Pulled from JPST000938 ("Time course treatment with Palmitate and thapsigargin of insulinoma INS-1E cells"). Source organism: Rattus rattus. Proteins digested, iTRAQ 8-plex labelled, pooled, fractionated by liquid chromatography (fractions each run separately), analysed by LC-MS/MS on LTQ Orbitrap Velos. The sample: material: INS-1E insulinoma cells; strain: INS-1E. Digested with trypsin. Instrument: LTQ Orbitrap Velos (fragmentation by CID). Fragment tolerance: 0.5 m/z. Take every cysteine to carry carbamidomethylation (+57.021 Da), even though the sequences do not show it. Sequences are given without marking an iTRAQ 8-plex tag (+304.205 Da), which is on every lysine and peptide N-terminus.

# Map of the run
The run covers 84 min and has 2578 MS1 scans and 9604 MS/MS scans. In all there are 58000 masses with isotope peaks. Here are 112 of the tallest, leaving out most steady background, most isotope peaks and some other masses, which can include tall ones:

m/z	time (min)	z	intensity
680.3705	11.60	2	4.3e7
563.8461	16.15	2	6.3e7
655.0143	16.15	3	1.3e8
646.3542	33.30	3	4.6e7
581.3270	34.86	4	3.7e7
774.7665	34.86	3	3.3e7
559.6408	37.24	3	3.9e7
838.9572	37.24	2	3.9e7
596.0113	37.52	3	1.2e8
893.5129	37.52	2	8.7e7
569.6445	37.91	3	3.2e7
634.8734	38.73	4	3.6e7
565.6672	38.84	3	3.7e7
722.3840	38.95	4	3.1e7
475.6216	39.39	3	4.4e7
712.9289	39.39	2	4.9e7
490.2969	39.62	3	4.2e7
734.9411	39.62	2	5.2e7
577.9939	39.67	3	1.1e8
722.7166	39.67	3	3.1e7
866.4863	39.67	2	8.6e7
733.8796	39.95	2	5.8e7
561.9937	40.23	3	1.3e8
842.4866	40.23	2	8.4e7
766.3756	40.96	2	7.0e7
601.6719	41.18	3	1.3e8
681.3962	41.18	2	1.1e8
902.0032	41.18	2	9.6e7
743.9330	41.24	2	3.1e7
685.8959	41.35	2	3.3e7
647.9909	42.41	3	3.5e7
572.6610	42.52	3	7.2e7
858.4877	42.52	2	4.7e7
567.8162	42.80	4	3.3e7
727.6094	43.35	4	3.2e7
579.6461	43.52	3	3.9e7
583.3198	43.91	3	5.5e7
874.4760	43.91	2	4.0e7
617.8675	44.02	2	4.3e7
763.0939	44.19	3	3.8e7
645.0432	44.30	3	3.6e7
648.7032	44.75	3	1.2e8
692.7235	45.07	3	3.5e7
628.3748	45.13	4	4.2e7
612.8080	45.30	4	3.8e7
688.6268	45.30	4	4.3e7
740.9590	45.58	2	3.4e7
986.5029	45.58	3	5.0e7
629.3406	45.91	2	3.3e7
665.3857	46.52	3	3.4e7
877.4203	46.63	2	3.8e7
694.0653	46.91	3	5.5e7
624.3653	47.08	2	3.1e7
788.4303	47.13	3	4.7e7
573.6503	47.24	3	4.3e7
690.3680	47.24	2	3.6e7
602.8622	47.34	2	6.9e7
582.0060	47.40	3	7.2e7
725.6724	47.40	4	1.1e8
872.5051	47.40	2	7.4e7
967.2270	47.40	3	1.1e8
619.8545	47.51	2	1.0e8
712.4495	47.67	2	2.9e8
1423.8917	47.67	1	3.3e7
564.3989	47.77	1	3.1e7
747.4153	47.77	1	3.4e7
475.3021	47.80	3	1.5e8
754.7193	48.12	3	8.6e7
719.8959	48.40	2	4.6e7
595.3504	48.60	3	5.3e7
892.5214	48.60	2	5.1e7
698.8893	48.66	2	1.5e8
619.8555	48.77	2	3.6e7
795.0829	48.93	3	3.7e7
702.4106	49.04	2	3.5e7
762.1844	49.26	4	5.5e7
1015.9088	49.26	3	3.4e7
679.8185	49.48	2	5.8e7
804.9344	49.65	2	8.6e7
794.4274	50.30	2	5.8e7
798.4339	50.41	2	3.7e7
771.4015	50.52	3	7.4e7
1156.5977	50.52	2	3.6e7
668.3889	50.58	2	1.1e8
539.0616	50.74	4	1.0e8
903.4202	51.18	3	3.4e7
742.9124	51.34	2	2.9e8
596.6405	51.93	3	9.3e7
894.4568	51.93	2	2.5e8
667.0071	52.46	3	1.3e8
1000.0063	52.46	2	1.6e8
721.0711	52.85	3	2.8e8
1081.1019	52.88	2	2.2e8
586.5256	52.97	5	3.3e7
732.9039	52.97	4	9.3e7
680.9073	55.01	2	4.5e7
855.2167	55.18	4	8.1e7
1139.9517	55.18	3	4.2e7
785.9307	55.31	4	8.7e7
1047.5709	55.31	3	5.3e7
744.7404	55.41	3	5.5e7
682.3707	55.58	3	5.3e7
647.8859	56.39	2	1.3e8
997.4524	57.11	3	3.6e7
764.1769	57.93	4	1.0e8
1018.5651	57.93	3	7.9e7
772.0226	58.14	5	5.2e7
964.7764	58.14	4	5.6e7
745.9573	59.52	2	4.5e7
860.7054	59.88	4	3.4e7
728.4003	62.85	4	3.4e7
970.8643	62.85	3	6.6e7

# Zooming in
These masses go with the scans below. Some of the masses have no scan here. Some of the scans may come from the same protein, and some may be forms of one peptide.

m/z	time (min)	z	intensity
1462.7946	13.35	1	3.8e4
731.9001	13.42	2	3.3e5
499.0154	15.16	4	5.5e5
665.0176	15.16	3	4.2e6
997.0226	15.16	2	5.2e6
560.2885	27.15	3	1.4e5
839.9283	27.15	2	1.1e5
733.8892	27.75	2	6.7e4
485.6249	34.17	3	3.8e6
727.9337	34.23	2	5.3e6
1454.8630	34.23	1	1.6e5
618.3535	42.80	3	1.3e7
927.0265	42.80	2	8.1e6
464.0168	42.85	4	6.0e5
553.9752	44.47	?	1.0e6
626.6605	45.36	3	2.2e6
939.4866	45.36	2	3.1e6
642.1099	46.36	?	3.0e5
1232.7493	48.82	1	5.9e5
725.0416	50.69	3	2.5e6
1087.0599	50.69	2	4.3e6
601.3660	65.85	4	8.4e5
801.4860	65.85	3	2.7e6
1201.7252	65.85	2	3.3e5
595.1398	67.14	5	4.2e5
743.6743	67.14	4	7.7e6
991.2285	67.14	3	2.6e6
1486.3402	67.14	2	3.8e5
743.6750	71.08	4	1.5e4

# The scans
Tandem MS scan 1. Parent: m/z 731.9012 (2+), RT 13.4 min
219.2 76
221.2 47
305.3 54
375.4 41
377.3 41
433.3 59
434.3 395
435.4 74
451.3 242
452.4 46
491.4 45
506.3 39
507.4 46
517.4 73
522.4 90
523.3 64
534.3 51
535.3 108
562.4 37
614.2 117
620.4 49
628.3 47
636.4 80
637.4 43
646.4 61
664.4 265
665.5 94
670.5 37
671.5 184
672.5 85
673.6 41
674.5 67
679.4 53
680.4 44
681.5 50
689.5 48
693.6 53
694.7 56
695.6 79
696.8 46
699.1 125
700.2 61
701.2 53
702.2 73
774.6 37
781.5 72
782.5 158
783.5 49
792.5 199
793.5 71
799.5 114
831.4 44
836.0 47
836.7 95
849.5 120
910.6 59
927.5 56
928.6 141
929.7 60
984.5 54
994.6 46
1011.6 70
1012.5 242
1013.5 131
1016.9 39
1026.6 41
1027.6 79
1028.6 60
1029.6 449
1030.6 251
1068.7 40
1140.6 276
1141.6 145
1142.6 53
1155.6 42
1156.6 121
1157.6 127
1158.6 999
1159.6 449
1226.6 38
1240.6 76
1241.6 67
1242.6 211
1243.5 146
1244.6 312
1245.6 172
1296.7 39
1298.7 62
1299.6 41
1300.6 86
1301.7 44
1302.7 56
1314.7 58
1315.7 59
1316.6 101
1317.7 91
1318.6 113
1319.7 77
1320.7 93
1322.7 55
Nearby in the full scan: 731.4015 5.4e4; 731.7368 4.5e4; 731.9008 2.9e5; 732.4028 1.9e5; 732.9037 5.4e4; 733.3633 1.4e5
Plausible peptides:
1. ETEQGYK (99%)
Fragment matches: 451.3 y1, 671.5 y3, 799.5 y4, 928.6 y5, 1029.6 y6, 434.3 b1, 535.3 b2, 664.4 b3, 792.5 b4, 849.5 b5, 1012.5 b6, 433.3 y1-H2O, 781.5 y4-H2O, 782.5 y4-NH3, 910.6 y5-H2O, 1011.6 y6-H2O, 517.4 b2-H2O, 646.4 b3-H2O, 831.4 b5-H2O, 994.6 b6-H2O, 507.4 a2, 636.4 a3, 984.5 a6, 435.4 b1 13C, 452.4 y1 13C, 665.5 b3 13C, 672.5 y3 13C, 783.5 y4-NH3 13C, 793.5 b4 13C, 929.7 y5 13C, 1013.5 b6 13C, 1030.6 y6 13C

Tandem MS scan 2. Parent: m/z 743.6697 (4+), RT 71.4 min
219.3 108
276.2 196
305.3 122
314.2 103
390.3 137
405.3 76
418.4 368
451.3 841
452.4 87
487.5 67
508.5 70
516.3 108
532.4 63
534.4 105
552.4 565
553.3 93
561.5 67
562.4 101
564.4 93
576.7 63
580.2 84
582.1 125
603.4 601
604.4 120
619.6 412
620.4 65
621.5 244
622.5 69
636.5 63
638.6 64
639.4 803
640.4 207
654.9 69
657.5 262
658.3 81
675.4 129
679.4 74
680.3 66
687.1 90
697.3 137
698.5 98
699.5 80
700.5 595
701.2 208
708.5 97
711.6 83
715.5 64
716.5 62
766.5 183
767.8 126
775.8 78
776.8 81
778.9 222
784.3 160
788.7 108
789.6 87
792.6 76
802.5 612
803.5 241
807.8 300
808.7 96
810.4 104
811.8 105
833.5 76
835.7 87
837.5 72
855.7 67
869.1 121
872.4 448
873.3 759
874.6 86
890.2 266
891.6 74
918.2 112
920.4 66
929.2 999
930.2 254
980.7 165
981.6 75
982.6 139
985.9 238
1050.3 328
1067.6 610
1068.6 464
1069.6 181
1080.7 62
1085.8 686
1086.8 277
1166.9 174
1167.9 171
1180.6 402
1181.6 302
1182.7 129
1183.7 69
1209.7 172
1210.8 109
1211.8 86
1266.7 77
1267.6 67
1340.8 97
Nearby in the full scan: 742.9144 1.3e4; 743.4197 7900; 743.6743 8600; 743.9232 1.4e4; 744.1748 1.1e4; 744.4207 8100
Plausible peptides:
1. LKDFEPYLEILEAYSTK (99%)
Fragment matches: 451.3 y1, 552.4 y2, 639.4 y3, 802.5 y4, 679.4 y9++, 418.4 b1, 621.5 b5++, 807.8 b8++, 872.4 b9++, 929.2 b10++, 985.9 b11++, 1050.3 b12++, 1085.8 b13++, 534.4 y2-H2O, 833.5 b2-NH3, 390.3 a1, 452.4 y1 13C, 553.3 y2 13C, 640.4 y3 13C, 803.5 y4 13C

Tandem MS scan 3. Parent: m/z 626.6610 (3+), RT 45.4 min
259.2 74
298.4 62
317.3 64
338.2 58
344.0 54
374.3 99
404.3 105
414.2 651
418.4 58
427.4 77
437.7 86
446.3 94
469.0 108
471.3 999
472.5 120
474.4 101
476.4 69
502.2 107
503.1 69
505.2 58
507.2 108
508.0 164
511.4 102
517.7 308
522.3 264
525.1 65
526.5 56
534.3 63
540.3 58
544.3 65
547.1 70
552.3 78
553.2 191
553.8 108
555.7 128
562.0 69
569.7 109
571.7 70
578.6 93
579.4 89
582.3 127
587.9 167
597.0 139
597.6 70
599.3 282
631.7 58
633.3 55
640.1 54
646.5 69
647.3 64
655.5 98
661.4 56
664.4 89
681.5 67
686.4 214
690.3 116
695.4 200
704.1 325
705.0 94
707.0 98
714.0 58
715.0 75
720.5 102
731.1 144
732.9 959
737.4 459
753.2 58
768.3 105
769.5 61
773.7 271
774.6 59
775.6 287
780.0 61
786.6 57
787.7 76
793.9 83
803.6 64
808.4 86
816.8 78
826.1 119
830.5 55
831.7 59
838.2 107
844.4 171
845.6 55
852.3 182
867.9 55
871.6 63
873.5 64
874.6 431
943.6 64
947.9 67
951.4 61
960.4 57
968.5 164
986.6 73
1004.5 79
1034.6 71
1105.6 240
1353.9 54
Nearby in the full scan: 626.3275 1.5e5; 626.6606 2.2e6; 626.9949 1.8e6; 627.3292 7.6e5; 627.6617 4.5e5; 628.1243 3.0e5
Plausible peptides:
1. VLEEVCASSQGPAAR (99%)
Fragment matches: 317.3 y3, 414.2 y4, 471.3 y5, 599.3 y6, 686.4 y7, 844.4 y9, 1004.5 y10, 552.3 y11++, 681.5 y13++, 737.4 y14++, 404.3 b1, 646.5 b3, 775.6 b4, 874.6 b5, 1034.6 b6, 1105.6 b7, 553.2 b7++, 597.0 b8++, 704.1 b10++, 732.9 b11++, 582.3 y6-NH3, 587.9 b8-H2O++, 695.4 b10-H2O++, 845.6 y9 13C

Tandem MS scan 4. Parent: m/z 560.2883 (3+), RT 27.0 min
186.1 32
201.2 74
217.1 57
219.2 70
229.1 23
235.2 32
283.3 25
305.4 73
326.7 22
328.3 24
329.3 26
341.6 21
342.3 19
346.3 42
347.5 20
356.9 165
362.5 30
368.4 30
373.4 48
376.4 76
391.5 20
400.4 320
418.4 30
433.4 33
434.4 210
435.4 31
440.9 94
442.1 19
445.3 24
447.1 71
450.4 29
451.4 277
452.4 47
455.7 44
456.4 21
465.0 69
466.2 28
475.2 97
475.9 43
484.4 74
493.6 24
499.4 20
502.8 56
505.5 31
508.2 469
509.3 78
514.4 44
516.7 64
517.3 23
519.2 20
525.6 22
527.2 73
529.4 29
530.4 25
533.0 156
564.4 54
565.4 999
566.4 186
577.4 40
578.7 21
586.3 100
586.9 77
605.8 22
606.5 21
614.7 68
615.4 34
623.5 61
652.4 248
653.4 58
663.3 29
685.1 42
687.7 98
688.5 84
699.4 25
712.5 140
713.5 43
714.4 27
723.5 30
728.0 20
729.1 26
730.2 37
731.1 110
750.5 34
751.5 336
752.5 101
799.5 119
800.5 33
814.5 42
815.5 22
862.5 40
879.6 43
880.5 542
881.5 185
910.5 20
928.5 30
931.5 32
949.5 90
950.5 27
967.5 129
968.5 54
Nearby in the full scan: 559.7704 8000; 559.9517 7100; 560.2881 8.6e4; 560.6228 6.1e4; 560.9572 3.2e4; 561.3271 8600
Plausible peptides:
1. EW(diox)VESM(ox)GGK (90%)
Fragment matches: 451.4 y1, 508.2 y2, 565.4 y3, 712.5 y4, 356.9 y4++, 799.5 y5, 400.4 y5++, 928.5 y6, 514.4 y7++, 434.4 b1, 652.4 b2, 751.5 b3, 880.5 b4, 440.9 b4++, 967.5 b5, 586.3 b7++, 949.5 b5-H2O, 435.4 b1 13C, 452.4 y1 13C, 509.3 y2 13C, 566.4 y3 13C, 653.4 b2 13C, 713.5 y4 13C, 752.5 b3 13C, 800.5 y5 13C, 881.5 b4 13C, 950.5 b5-H2O 13C, 968.5 b5 13C

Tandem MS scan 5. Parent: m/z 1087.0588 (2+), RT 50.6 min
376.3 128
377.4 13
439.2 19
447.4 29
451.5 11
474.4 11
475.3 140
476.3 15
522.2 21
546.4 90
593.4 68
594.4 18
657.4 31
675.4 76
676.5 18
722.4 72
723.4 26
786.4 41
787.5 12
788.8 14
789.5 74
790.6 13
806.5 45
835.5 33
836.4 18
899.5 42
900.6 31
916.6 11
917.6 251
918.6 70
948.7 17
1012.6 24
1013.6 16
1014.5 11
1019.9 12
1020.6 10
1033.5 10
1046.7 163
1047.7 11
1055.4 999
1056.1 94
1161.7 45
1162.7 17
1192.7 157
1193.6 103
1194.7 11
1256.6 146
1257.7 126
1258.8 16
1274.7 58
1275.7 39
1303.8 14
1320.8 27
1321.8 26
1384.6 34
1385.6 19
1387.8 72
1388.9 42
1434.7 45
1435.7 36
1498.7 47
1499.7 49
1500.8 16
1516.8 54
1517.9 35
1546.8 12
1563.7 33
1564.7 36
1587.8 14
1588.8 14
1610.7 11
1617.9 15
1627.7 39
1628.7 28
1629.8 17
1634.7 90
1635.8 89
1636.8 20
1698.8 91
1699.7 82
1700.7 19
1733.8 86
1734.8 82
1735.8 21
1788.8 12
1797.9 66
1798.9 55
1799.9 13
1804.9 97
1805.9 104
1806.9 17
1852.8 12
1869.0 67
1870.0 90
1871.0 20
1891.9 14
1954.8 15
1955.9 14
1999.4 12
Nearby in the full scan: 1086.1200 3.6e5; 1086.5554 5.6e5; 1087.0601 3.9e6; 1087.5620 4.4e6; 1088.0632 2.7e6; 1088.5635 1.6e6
Plausible peptides:
1. AVAENQPFLIEAM(ox)TYR (99%)
Fragment matches: 439.2 y3, 786.4 y6, 1012.6 y8, 1256.6 y10, 1384.6 y11, 1498.7 y12, 1627.7 y13, 1698.8 y14, 1797.9 y15, 376.3 b1, 475.3 b2, 546.4 b3, 675.4 b4, 789.5 b5, 917.6 b6, 1161.7 b8, 1274.7 b9, 1387.8 b10, 1516.8 b11, 1499.7 b11-NH3, 447.4 a2, 377.4 b1 13C, 476.3 b2 13C, 676.5 b4 13C, 787.5 y6 13C, 790.6 b5 13C, 918.6 b6 13C, 1013.6 y8 13C, 1162.7 b8 13C, 1275.7 b9 13C, 1385.6 y11 13C, 1388.9 b10 13C, 1500.8 b11-NH3 13C, 1517.9 b11 13C, 1628.7 y13 13C, 1699.7 y14 13C, 1798.9 y15 13C

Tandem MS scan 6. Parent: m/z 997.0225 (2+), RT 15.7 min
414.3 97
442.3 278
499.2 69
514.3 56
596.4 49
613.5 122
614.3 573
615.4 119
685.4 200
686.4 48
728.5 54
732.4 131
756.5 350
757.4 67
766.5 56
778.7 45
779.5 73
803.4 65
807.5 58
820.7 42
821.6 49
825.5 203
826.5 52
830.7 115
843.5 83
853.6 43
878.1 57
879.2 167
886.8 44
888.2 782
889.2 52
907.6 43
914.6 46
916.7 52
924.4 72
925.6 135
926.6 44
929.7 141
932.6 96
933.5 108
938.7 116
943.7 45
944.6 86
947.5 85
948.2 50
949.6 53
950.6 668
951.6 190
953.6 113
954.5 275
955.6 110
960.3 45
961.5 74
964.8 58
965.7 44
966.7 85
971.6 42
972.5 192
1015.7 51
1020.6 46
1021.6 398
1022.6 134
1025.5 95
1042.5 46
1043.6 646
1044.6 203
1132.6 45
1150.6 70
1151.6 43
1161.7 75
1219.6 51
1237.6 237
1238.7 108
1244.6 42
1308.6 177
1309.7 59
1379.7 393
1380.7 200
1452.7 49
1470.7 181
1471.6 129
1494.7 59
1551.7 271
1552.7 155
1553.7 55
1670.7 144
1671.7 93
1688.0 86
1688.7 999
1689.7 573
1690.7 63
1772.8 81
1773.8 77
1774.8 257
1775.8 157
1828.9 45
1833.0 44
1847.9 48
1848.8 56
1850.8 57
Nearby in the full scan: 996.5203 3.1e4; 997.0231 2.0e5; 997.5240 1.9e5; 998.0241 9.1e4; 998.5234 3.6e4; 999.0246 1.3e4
Plausible peptides:
1. HGDAASEAPSKDTV (99%)
Fragment matches: 766.5 y4, 853.6 y5, 950.6 y6, 1021.6 y7, 1150.6 y8, 1237.6 y9, 1308.6 y10, 1379.7 y11, 1494.7 y12, 1551.7 y13, 442.3 b1, 499.2 b2, 614.3 b3, 685.4 b4, 756.5 b5, 843.5 b6, 972.5 b7, 1043.6 b8, 830.7 b11++, 1774.8 b12, 888.2 b12++, 938.7 b13++, 932.6 y6-H2O, 933.5 y6-NH3, 1132.6 y8-H2O, 1219.6 y9-H2O, 596.4 b3-H2O, 825.5 b6-H2O, 954.5 b7-H2O, 1025.5 b8-H2O, 414.3 a1, 728.5 a5, 615.4 b3 13C, 686.4 b4 13C, 757.4 b5 13C, 826.5 b6-H2O 13C, 951.6 y6 13C, 955.6 b7-H2O 13C, 1022.6 y7 13C, 1044.6 b8 13C, 1151.6 y8 13C, 1238.7 y9 13C, 1309.7 y10 13C, 1380.7 y11 13C, 1552.7 y13 13C, 1775.8 b12 13C

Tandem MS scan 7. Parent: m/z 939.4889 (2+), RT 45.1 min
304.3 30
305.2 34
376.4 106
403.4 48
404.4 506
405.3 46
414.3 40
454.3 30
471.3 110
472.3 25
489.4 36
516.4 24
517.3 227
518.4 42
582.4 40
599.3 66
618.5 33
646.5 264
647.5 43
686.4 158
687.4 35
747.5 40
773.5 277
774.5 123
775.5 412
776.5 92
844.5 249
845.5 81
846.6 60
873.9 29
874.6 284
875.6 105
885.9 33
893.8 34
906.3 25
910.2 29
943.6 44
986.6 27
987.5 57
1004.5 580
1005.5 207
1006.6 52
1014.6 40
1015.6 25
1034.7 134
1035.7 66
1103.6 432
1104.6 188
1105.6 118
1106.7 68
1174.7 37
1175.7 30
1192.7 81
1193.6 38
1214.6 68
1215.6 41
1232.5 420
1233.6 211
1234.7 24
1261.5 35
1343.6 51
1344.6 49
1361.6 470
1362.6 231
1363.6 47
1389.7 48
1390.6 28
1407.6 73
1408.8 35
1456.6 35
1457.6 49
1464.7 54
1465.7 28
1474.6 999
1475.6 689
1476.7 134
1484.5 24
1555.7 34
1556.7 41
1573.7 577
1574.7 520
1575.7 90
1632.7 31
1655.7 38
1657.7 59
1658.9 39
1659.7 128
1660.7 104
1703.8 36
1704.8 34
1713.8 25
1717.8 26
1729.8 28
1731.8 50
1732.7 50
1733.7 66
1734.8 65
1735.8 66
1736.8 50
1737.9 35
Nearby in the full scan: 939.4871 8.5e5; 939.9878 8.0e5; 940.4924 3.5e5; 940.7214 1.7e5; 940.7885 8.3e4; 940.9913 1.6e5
The same neutral mass as scan 3, in a different charge state and at about the same time. Shared peaks include scan 3's b5, b6, y4, y5, y6, y7, y9 and y10.
Plausible peptides:
1. VLEEVCASSQGPAAR (99%)
Fragment matches: 414.3 y4, 471.3 y5, 599.3 y6, 686.4 y7, 773.5 y8, 844.5 y9, 1004.5 y10, 1103.6 y11, 1232.5 y12, 1361.6 y13, 1474.6 y14, 404.4 b1, 517.3 b2, 646.5 b3, 775.5 b4, 874.6 b5, 1034.7 b6, 1192.7 b8, 1407.6 b10, 1464.7 b11, 1632.7 b13, 1703.8 b14, 454.3 y5-NH3, 582.4 y6-NH3, 986.6 y10-H2O, 987.5 y10-NH3, 1214.6 y12-H2O, 1343.6 y13-H2O, 1456.6 y14-H2O, 1457.6 y14-NH3, 1174.7 b8-H2O, 1389.7 b10-H2O, 376.4 a1, 489.4 a2, 618.5 a3, 747.5 a4, 405.3 b1 13C, 472.3 y5 13C, 518.4 b2 13C, 647.5 b3 13C, 687.4 y7 13C, 774.5 y8 13C, 776.5 b4 13C, 845.5 y9 13C, 875.6 b5 13C, 1005.5 y10 13C, 1035.7 b6 13C, 1104.6 y11 13C, 1175.7 b8-H2O 13C, 1193.6 b8 13C, 1233.6 y12 13C, 1362.6 y13 13C, 1408.8 b10 13C, 1465.7 b11 13C, 1475.6 y14 13C, 1704.8 b14 13C

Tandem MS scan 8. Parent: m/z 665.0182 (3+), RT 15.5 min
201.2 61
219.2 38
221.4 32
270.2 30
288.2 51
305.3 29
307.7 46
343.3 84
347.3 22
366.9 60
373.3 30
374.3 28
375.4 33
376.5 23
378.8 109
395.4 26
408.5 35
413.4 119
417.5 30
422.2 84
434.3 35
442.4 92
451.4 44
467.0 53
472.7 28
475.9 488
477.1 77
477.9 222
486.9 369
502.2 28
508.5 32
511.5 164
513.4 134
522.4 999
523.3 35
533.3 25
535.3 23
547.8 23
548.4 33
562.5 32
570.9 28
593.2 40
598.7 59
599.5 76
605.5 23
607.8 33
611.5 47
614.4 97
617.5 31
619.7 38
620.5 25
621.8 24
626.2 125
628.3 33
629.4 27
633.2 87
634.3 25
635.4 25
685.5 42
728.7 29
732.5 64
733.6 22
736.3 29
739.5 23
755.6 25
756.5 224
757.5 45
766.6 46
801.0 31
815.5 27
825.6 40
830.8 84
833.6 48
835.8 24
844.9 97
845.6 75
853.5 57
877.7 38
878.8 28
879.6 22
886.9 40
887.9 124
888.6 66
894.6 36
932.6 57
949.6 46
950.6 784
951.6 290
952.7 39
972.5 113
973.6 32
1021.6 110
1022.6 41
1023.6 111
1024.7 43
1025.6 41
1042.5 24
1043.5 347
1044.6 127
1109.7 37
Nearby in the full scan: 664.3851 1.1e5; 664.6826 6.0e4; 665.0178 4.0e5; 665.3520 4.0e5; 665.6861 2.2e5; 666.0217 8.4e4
Same neutral mass as scan 6, in a different charge state and at about the same time. The peaks in common include scan 6's b7, b8, b11++, b12++, y4, y5, y6 and y7.
Plausible peptides:
1. HGDAASEAPSKDTV (99%)
Fragment matches: 219.2 y2, 766.6 y4, 853.5 y5, 950.6 y6, 475.9 y6++, 1021.6 y7, 511.5 y7++, 442.4 b1, 685.5 b4, 343.3 b4++, 756.5 b5, 378.8 b5++, 422.2 b6++, 972.5 b7, 486.9 b7++, 1043.5 b8, 522.4 b8++, 830.8 b11++, 887.9 b12++, 626.2 b13+++, 201.2 y2-H2O, 932.6 y6-H2O, 477.9 b7-H2O++, 513.4 b8-H2O++, 614.4 b3 or b10++, 757.5 b5 13C, 951.6 y6 13C, 973.6 b7 13C, 1022.6 y7 13C, 1044.6 b8 13C

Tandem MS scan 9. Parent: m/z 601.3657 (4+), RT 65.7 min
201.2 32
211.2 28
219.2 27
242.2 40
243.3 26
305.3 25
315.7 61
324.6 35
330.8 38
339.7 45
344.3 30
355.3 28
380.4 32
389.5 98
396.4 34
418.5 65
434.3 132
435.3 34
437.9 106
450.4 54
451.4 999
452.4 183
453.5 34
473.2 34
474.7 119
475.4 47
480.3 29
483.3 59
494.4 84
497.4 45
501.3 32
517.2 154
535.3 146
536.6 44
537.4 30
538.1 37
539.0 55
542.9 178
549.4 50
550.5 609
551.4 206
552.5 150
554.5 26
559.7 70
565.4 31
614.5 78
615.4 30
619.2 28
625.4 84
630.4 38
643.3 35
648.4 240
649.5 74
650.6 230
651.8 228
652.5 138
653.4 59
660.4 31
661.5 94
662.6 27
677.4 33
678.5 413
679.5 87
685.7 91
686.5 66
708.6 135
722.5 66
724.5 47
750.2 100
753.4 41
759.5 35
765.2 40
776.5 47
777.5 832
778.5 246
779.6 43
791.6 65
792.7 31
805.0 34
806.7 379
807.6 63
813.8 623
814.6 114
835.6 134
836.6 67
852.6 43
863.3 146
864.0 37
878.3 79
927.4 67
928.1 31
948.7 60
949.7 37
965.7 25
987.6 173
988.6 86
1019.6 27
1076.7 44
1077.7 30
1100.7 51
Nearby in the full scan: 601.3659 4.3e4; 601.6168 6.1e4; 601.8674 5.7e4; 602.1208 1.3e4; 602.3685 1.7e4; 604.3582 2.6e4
Plausible peptides:
1. ETLEPLIQAAQLLQVK (99%)
Fragment matches: 451.4 y1, 550.5 y2, 678.5 y3, 791.6 y4, 517.2 y6++, 708.6 y10++, 813.8 y12++, 434.3 b1, 535.3 b2, 648.4 b3, 777.5 b4, 389.5 b4++, 437.9 b5++, 987.6 b6, 494.4 b6++, 1100.7 b7, 650.6 b9++, 750.2 b11++, 806.7 b12++, 863.3 b13++, 660.4 y3-H2O, 661.5 y3-NH3, 630.4 b3-H2O, 435.3 b1 13C, 452.4 y1 13C, 551.4 y2 13C, 649.5 b3 13C, 662.6 y3-NH3 13C, 679.5 y3 13C, 778.5 b4 13C, 792.7 y4 13C, 988.6 b6 13C

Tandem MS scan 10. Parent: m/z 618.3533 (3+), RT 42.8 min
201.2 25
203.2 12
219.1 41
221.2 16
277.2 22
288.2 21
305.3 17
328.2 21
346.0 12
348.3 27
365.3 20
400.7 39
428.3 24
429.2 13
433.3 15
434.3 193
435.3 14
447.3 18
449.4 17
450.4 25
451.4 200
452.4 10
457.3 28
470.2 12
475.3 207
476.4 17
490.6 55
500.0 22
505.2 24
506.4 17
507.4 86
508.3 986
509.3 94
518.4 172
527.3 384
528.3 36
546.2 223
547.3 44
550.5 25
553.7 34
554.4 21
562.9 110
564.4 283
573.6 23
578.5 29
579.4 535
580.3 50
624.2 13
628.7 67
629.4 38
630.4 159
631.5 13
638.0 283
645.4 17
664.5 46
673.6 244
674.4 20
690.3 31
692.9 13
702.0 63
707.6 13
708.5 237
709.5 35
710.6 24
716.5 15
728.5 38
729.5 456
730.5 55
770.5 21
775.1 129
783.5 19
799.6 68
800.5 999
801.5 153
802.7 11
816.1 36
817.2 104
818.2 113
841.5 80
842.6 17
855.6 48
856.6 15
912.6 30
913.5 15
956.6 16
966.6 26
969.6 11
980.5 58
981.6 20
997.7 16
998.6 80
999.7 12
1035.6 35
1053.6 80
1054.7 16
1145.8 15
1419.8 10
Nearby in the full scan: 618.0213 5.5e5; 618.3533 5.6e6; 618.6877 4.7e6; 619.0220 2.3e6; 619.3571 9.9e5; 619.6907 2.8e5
Plausible peptides:
1. EPVVAPTFEAGK (90%)
Fragment matches: 451.4 y1, 508.3 y2, 579.4 y3, 708.5 y4, 855.6 y5, 428.3 y5++, 956.6 y6, 1053.6 y7, 527.3 y7++, 562.9 y8++, 434.3 b1, 630.4 b3, 729.5 b4, 800.5 b5, 998.6 b7, 500.0 b7++, 573.6 b8++, 638.0 b9++, 673.6 b10++, 1035.6 y7-H2O, 518.4 y7-H2O++, 564.4 b8-H2O++, 664.5 b10-H2O++, 435.3 b1 13C, 452.4 y1 13C, 509.3 y2 13C, 580.3 y3 13C, 631.5 b3 13C, 709.5 y4 13C, 730.5 b4 13C, 801.5 b5 13C, 856.6 y5 13C, 999.7 b7 13C, 1054.7 y7 13C

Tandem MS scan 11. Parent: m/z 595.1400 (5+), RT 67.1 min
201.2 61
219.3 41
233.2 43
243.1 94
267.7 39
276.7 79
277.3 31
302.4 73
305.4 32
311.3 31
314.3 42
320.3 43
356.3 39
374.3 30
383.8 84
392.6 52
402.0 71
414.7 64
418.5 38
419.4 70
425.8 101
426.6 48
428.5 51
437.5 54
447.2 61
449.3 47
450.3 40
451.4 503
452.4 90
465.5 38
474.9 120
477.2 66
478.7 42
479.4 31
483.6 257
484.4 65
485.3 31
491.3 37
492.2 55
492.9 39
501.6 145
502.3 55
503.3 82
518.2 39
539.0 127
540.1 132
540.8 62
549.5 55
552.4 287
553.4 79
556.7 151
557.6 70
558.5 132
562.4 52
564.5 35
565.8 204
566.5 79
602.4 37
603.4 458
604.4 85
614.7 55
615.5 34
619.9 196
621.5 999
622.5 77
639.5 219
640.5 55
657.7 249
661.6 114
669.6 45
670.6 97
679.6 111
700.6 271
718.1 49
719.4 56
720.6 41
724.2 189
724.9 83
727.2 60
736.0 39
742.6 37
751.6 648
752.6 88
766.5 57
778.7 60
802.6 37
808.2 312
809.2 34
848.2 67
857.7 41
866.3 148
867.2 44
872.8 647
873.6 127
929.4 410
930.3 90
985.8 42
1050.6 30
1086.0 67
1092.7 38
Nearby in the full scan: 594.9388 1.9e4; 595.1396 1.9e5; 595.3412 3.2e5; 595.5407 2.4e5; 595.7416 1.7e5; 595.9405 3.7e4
Same neutral mass as scan 2, in a different charge state, but 4 min earlier. The peaks in common include scan 2's b8++, b9++, b10++, y1, y2, y3, y4 and y9++.
Plausible peptides:
1. LKDFEPYLEILEAYSTK (99%)
Fragment matches: 451.4 y1, 552.4 y2, 639.5 y3, 802.6 y4, 558.5 y7++, 679.6 y9++, 736.0 y10++, 866.3 y12++, 418.5 b1, 425.8 b2++, 483.6 b3++, 621.5 b5++, 751.6 b7++, 808.2 b8++, 872.8 b9++, 929.4 b10++, 452.4 y1 13C, 553.4 y2 13C, 640.5 y3 13C

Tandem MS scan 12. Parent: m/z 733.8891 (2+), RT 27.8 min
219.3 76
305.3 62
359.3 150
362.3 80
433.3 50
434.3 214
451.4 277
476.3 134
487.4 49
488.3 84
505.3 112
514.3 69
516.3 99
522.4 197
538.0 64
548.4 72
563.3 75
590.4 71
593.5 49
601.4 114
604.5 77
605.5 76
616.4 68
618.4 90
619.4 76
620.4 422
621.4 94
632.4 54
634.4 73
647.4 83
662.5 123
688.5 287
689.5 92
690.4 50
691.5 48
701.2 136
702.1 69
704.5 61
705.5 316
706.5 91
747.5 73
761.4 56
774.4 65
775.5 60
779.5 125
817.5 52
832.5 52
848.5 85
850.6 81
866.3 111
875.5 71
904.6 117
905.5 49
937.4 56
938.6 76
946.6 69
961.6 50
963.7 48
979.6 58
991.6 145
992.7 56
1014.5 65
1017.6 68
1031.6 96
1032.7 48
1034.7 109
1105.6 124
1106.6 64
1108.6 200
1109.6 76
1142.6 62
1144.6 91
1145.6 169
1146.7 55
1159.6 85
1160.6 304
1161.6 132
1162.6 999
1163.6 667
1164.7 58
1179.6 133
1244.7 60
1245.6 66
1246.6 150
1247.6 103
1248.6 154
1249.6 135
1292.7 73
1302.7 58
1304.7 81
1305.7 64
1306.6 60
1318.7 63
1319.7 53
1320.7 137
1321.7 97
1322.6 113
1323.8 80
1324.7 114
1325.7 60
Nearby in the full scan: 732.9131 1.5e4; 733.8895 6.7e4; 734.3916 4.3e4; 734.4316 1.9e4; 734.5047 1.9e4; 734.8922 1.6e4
Plausible peptides:
1. GNSSESIEAIR (99%)
Fragment matches: 359.3 y3, 488.3 y4, 601.4 y5, 688.5 y6, 817.5 y7, 904.6 y8, 991.6 y9, 1105.6 y10, 362.3 b1, 476.3 b2, 563.3 b3, 779.5 b5, 866.3 b6, 979.6 b7, 1108.6 b8, 1179.6 b9, 1292.7 b10, 632.4 b4-H2O, 761.4 b5-H2O, 848.5 b6-H2O, 961.6 b7-H2O, 1162.6 b9-NH3, 689.5 y6 13C, 905.5 y8 13C, 992.7 y9 13C, 1106.6 y10 13C, 1109.6 b8 13C, 1163.6 b9-NH3 13C

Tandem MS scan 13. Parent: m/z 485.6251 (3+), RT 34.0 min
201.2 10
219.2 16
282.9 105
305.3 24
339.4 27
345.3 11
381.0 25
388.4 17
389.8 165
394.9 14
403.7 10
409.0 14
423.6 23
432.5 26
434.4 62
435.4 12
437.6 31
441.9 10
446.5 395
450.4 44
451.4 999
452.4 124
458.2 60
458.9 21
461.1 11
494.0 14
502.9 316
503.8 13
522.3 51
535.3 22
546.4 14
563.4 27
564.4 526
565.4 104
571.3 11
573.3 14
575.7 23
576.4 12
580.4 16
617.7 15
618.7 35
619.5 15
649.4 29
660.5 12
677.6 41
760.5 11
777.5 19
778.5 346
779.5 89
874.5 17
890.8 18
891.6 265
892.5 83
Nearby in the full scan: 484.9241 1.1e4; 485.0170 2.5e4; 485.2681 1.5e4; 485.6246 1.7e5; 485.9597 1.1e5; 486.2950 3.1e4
Plausible peptides:
1. ETNELLK (90%)
Fragment matches: 451.4 y1, 564.4 y2, 282.9 y2++, 677.6 y3, 339.4 y3++, 535.3 b2, 649.4 b3, 778.5 b4, 389.8 b4++, 891.6 b5, 446.5 b5++, 502.9 b6++, 452.4 y1 13C, 565.4 y2 13C, 779.5 b4 13C, 892.5 b5 13C

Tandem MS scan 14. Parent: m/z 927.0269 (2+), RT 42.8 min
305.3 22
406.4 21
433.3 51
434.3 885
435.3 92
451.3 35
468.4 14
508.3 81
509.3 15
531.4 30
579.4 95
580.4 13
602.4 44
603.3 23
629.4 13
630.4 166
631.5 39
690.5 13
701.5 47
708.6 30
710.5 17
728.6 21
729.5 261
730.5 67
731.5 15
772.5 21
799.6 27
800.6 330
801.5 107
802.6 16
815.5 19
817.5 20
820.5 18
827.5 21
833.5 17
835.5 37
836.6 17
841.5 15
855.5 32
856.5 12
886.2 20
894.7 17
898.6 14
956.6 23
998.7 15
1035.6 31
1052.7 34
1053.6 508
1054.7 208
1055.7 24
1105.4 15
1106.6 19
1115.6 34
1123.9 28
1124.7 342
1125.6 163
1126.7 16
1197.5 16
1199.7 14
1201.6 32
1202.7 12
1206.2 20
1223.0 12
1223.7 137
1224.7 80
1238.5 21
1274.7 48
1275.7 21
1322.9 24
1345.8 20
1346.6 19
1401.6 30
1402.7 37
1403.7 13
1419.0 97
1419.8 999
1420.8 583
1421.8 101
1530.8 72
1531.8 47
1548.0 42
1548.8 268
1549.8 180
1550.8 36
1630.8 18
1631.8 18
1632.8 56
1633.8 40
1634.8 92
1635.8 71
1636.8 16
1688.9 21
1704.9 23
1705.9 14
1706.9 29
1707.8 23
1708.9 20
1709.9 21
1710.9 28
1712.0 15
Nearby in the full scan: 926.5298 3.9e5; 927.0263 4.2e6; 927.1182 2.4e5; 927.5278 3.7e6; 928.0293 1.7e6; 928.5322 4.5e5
The same neutral mass as scan 10, in a different charge state and at about the same time. Recurring here: that scan's b7, y1, y2, y3, y4, y5, y6 and y7.
Plausible peptides:
1. EPVVAPTFEAGK (90%)
Fragment matches: 451.3 y1, 508.3 y2, 579.4 y3, 708.6 y4, 855.5 y5, 956.6 y6, 1053.6 y7, 1124.7 y8, 1223.7 y9, 1322.9 y10, 1419.8 y11, 434.3 b1, 531.4 b2, 630.4 b3, 729.5 b4, 800.6 b5, 998.7 b7, 1274.7 b9, 1345.8 b10, 1402.7 b11, 433.3 y1-H2O, 1035.6 y7-H2O, 406.4 a1, 602.4 a3, 701.5 a4, 772.5 a5, 435.3 b1 13C, 509.3 y2 13C, 580.4 y3 13C, 631.5 b3 13C, 730.5 b4 13C, 801.5 b5 13C, 856.5 y5 13C, 1054.7 y7 13C, 1125.6 y8 13C, 1224.7 y9 13C, 1275.7 b9 13C, 1346.6 b10 13C, 1403.7 b11 13C, 1420.8 y11 13C

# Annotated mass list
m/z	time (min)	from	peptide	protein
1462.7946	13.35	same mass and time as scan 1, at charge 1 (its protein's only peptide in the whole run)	ETEQGYK	Eml6 (rests on one peptide)
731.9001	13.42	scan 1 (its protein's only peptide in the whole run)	ETEQGYK	Eml6 (rests on one peptide)
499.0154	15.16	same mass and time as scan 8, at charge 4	HGDAASEAPSKDTV	Chga
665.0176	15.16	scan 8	HGDAASEAPSKDTV	Chga
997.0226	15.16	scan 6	HGDAASEAPSKDTV	Chga
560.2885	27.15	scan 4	EW(diox)VESM(ox)GGK	St13
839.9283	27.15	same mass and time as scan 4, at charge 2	EW(diox)VESM(ox)GGK	St13
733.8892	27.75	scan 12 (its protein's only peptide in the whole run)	GNSSESIEAIR	Opa1 (rests on one peptide)
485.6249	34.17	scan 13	ETNELLK	-
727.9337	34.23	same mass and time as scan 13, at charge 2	ETNELLK	-
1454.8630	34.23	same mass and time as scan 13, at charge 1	ETNELLK	-
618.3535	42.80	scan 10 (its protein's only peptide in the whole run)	EPVVAPTFEAGK	Bex1 (rests on one peptide)
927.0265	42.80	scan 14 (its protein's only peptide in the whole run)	EPVVAPTFEAGK	Bex1 (rests on one peptide)
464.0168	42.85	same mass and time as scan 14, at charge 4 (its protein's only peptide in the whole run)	EPVVAPTFEAGK	Bex1 (rests on one peptide)
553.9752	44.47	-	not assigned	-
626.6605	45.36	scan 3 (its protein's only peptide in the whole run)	VLEEVCASSQGPAAR	Rrp12 (rests on one peptide)
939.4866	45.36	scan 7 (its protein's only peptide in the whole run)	VLEEVCASSQGPAAR	Rrp12 (rests on one peptide)
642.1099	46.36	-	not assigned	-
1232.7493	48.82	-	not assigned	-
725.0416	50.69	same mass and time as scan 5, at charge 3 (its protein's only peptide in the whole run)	AVAENQPFLIEAM(ox)TYR	Bckdha (rests on one peptide)
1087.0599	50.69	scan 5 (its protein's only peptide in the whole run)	AVAENQPFLIEAM(ox)TYR	Bckdha (rests on one peptide)
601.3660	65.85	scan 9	ETLEPLIQAAQLLQVK	Myo5a
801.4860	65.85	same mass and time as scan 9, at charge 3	ETLEPLIQAAQLLQVK	Myo5a
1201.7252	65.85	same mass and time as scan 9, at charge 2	ETLEPLIQAAQLLQVK	Myo5a
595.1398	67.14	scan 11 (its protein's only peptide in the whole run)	LKDFEPYLEILEAYSTK	Sgpl1 (rests on one peptide)
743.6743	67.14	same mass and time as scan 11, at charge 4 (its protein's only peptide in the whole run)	LKDFEPYLEILEAYSTK	Sgpl1 (rests on one peptide)
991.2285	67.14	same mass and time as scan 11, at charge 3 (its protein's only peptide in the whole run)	LKDFEPYLEILEAYSTK	Sgpl1 (rests on one peptide)
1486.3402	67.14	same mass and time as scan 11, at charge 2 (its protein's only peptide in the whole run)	LKDFEPYLEILEAYSTK	Sgpl1 (rests on one peptide)
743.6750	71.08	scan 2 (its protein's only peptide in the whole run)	LKDFEPYLEILEAYSTK	Sgpl1 (rests on one peptide)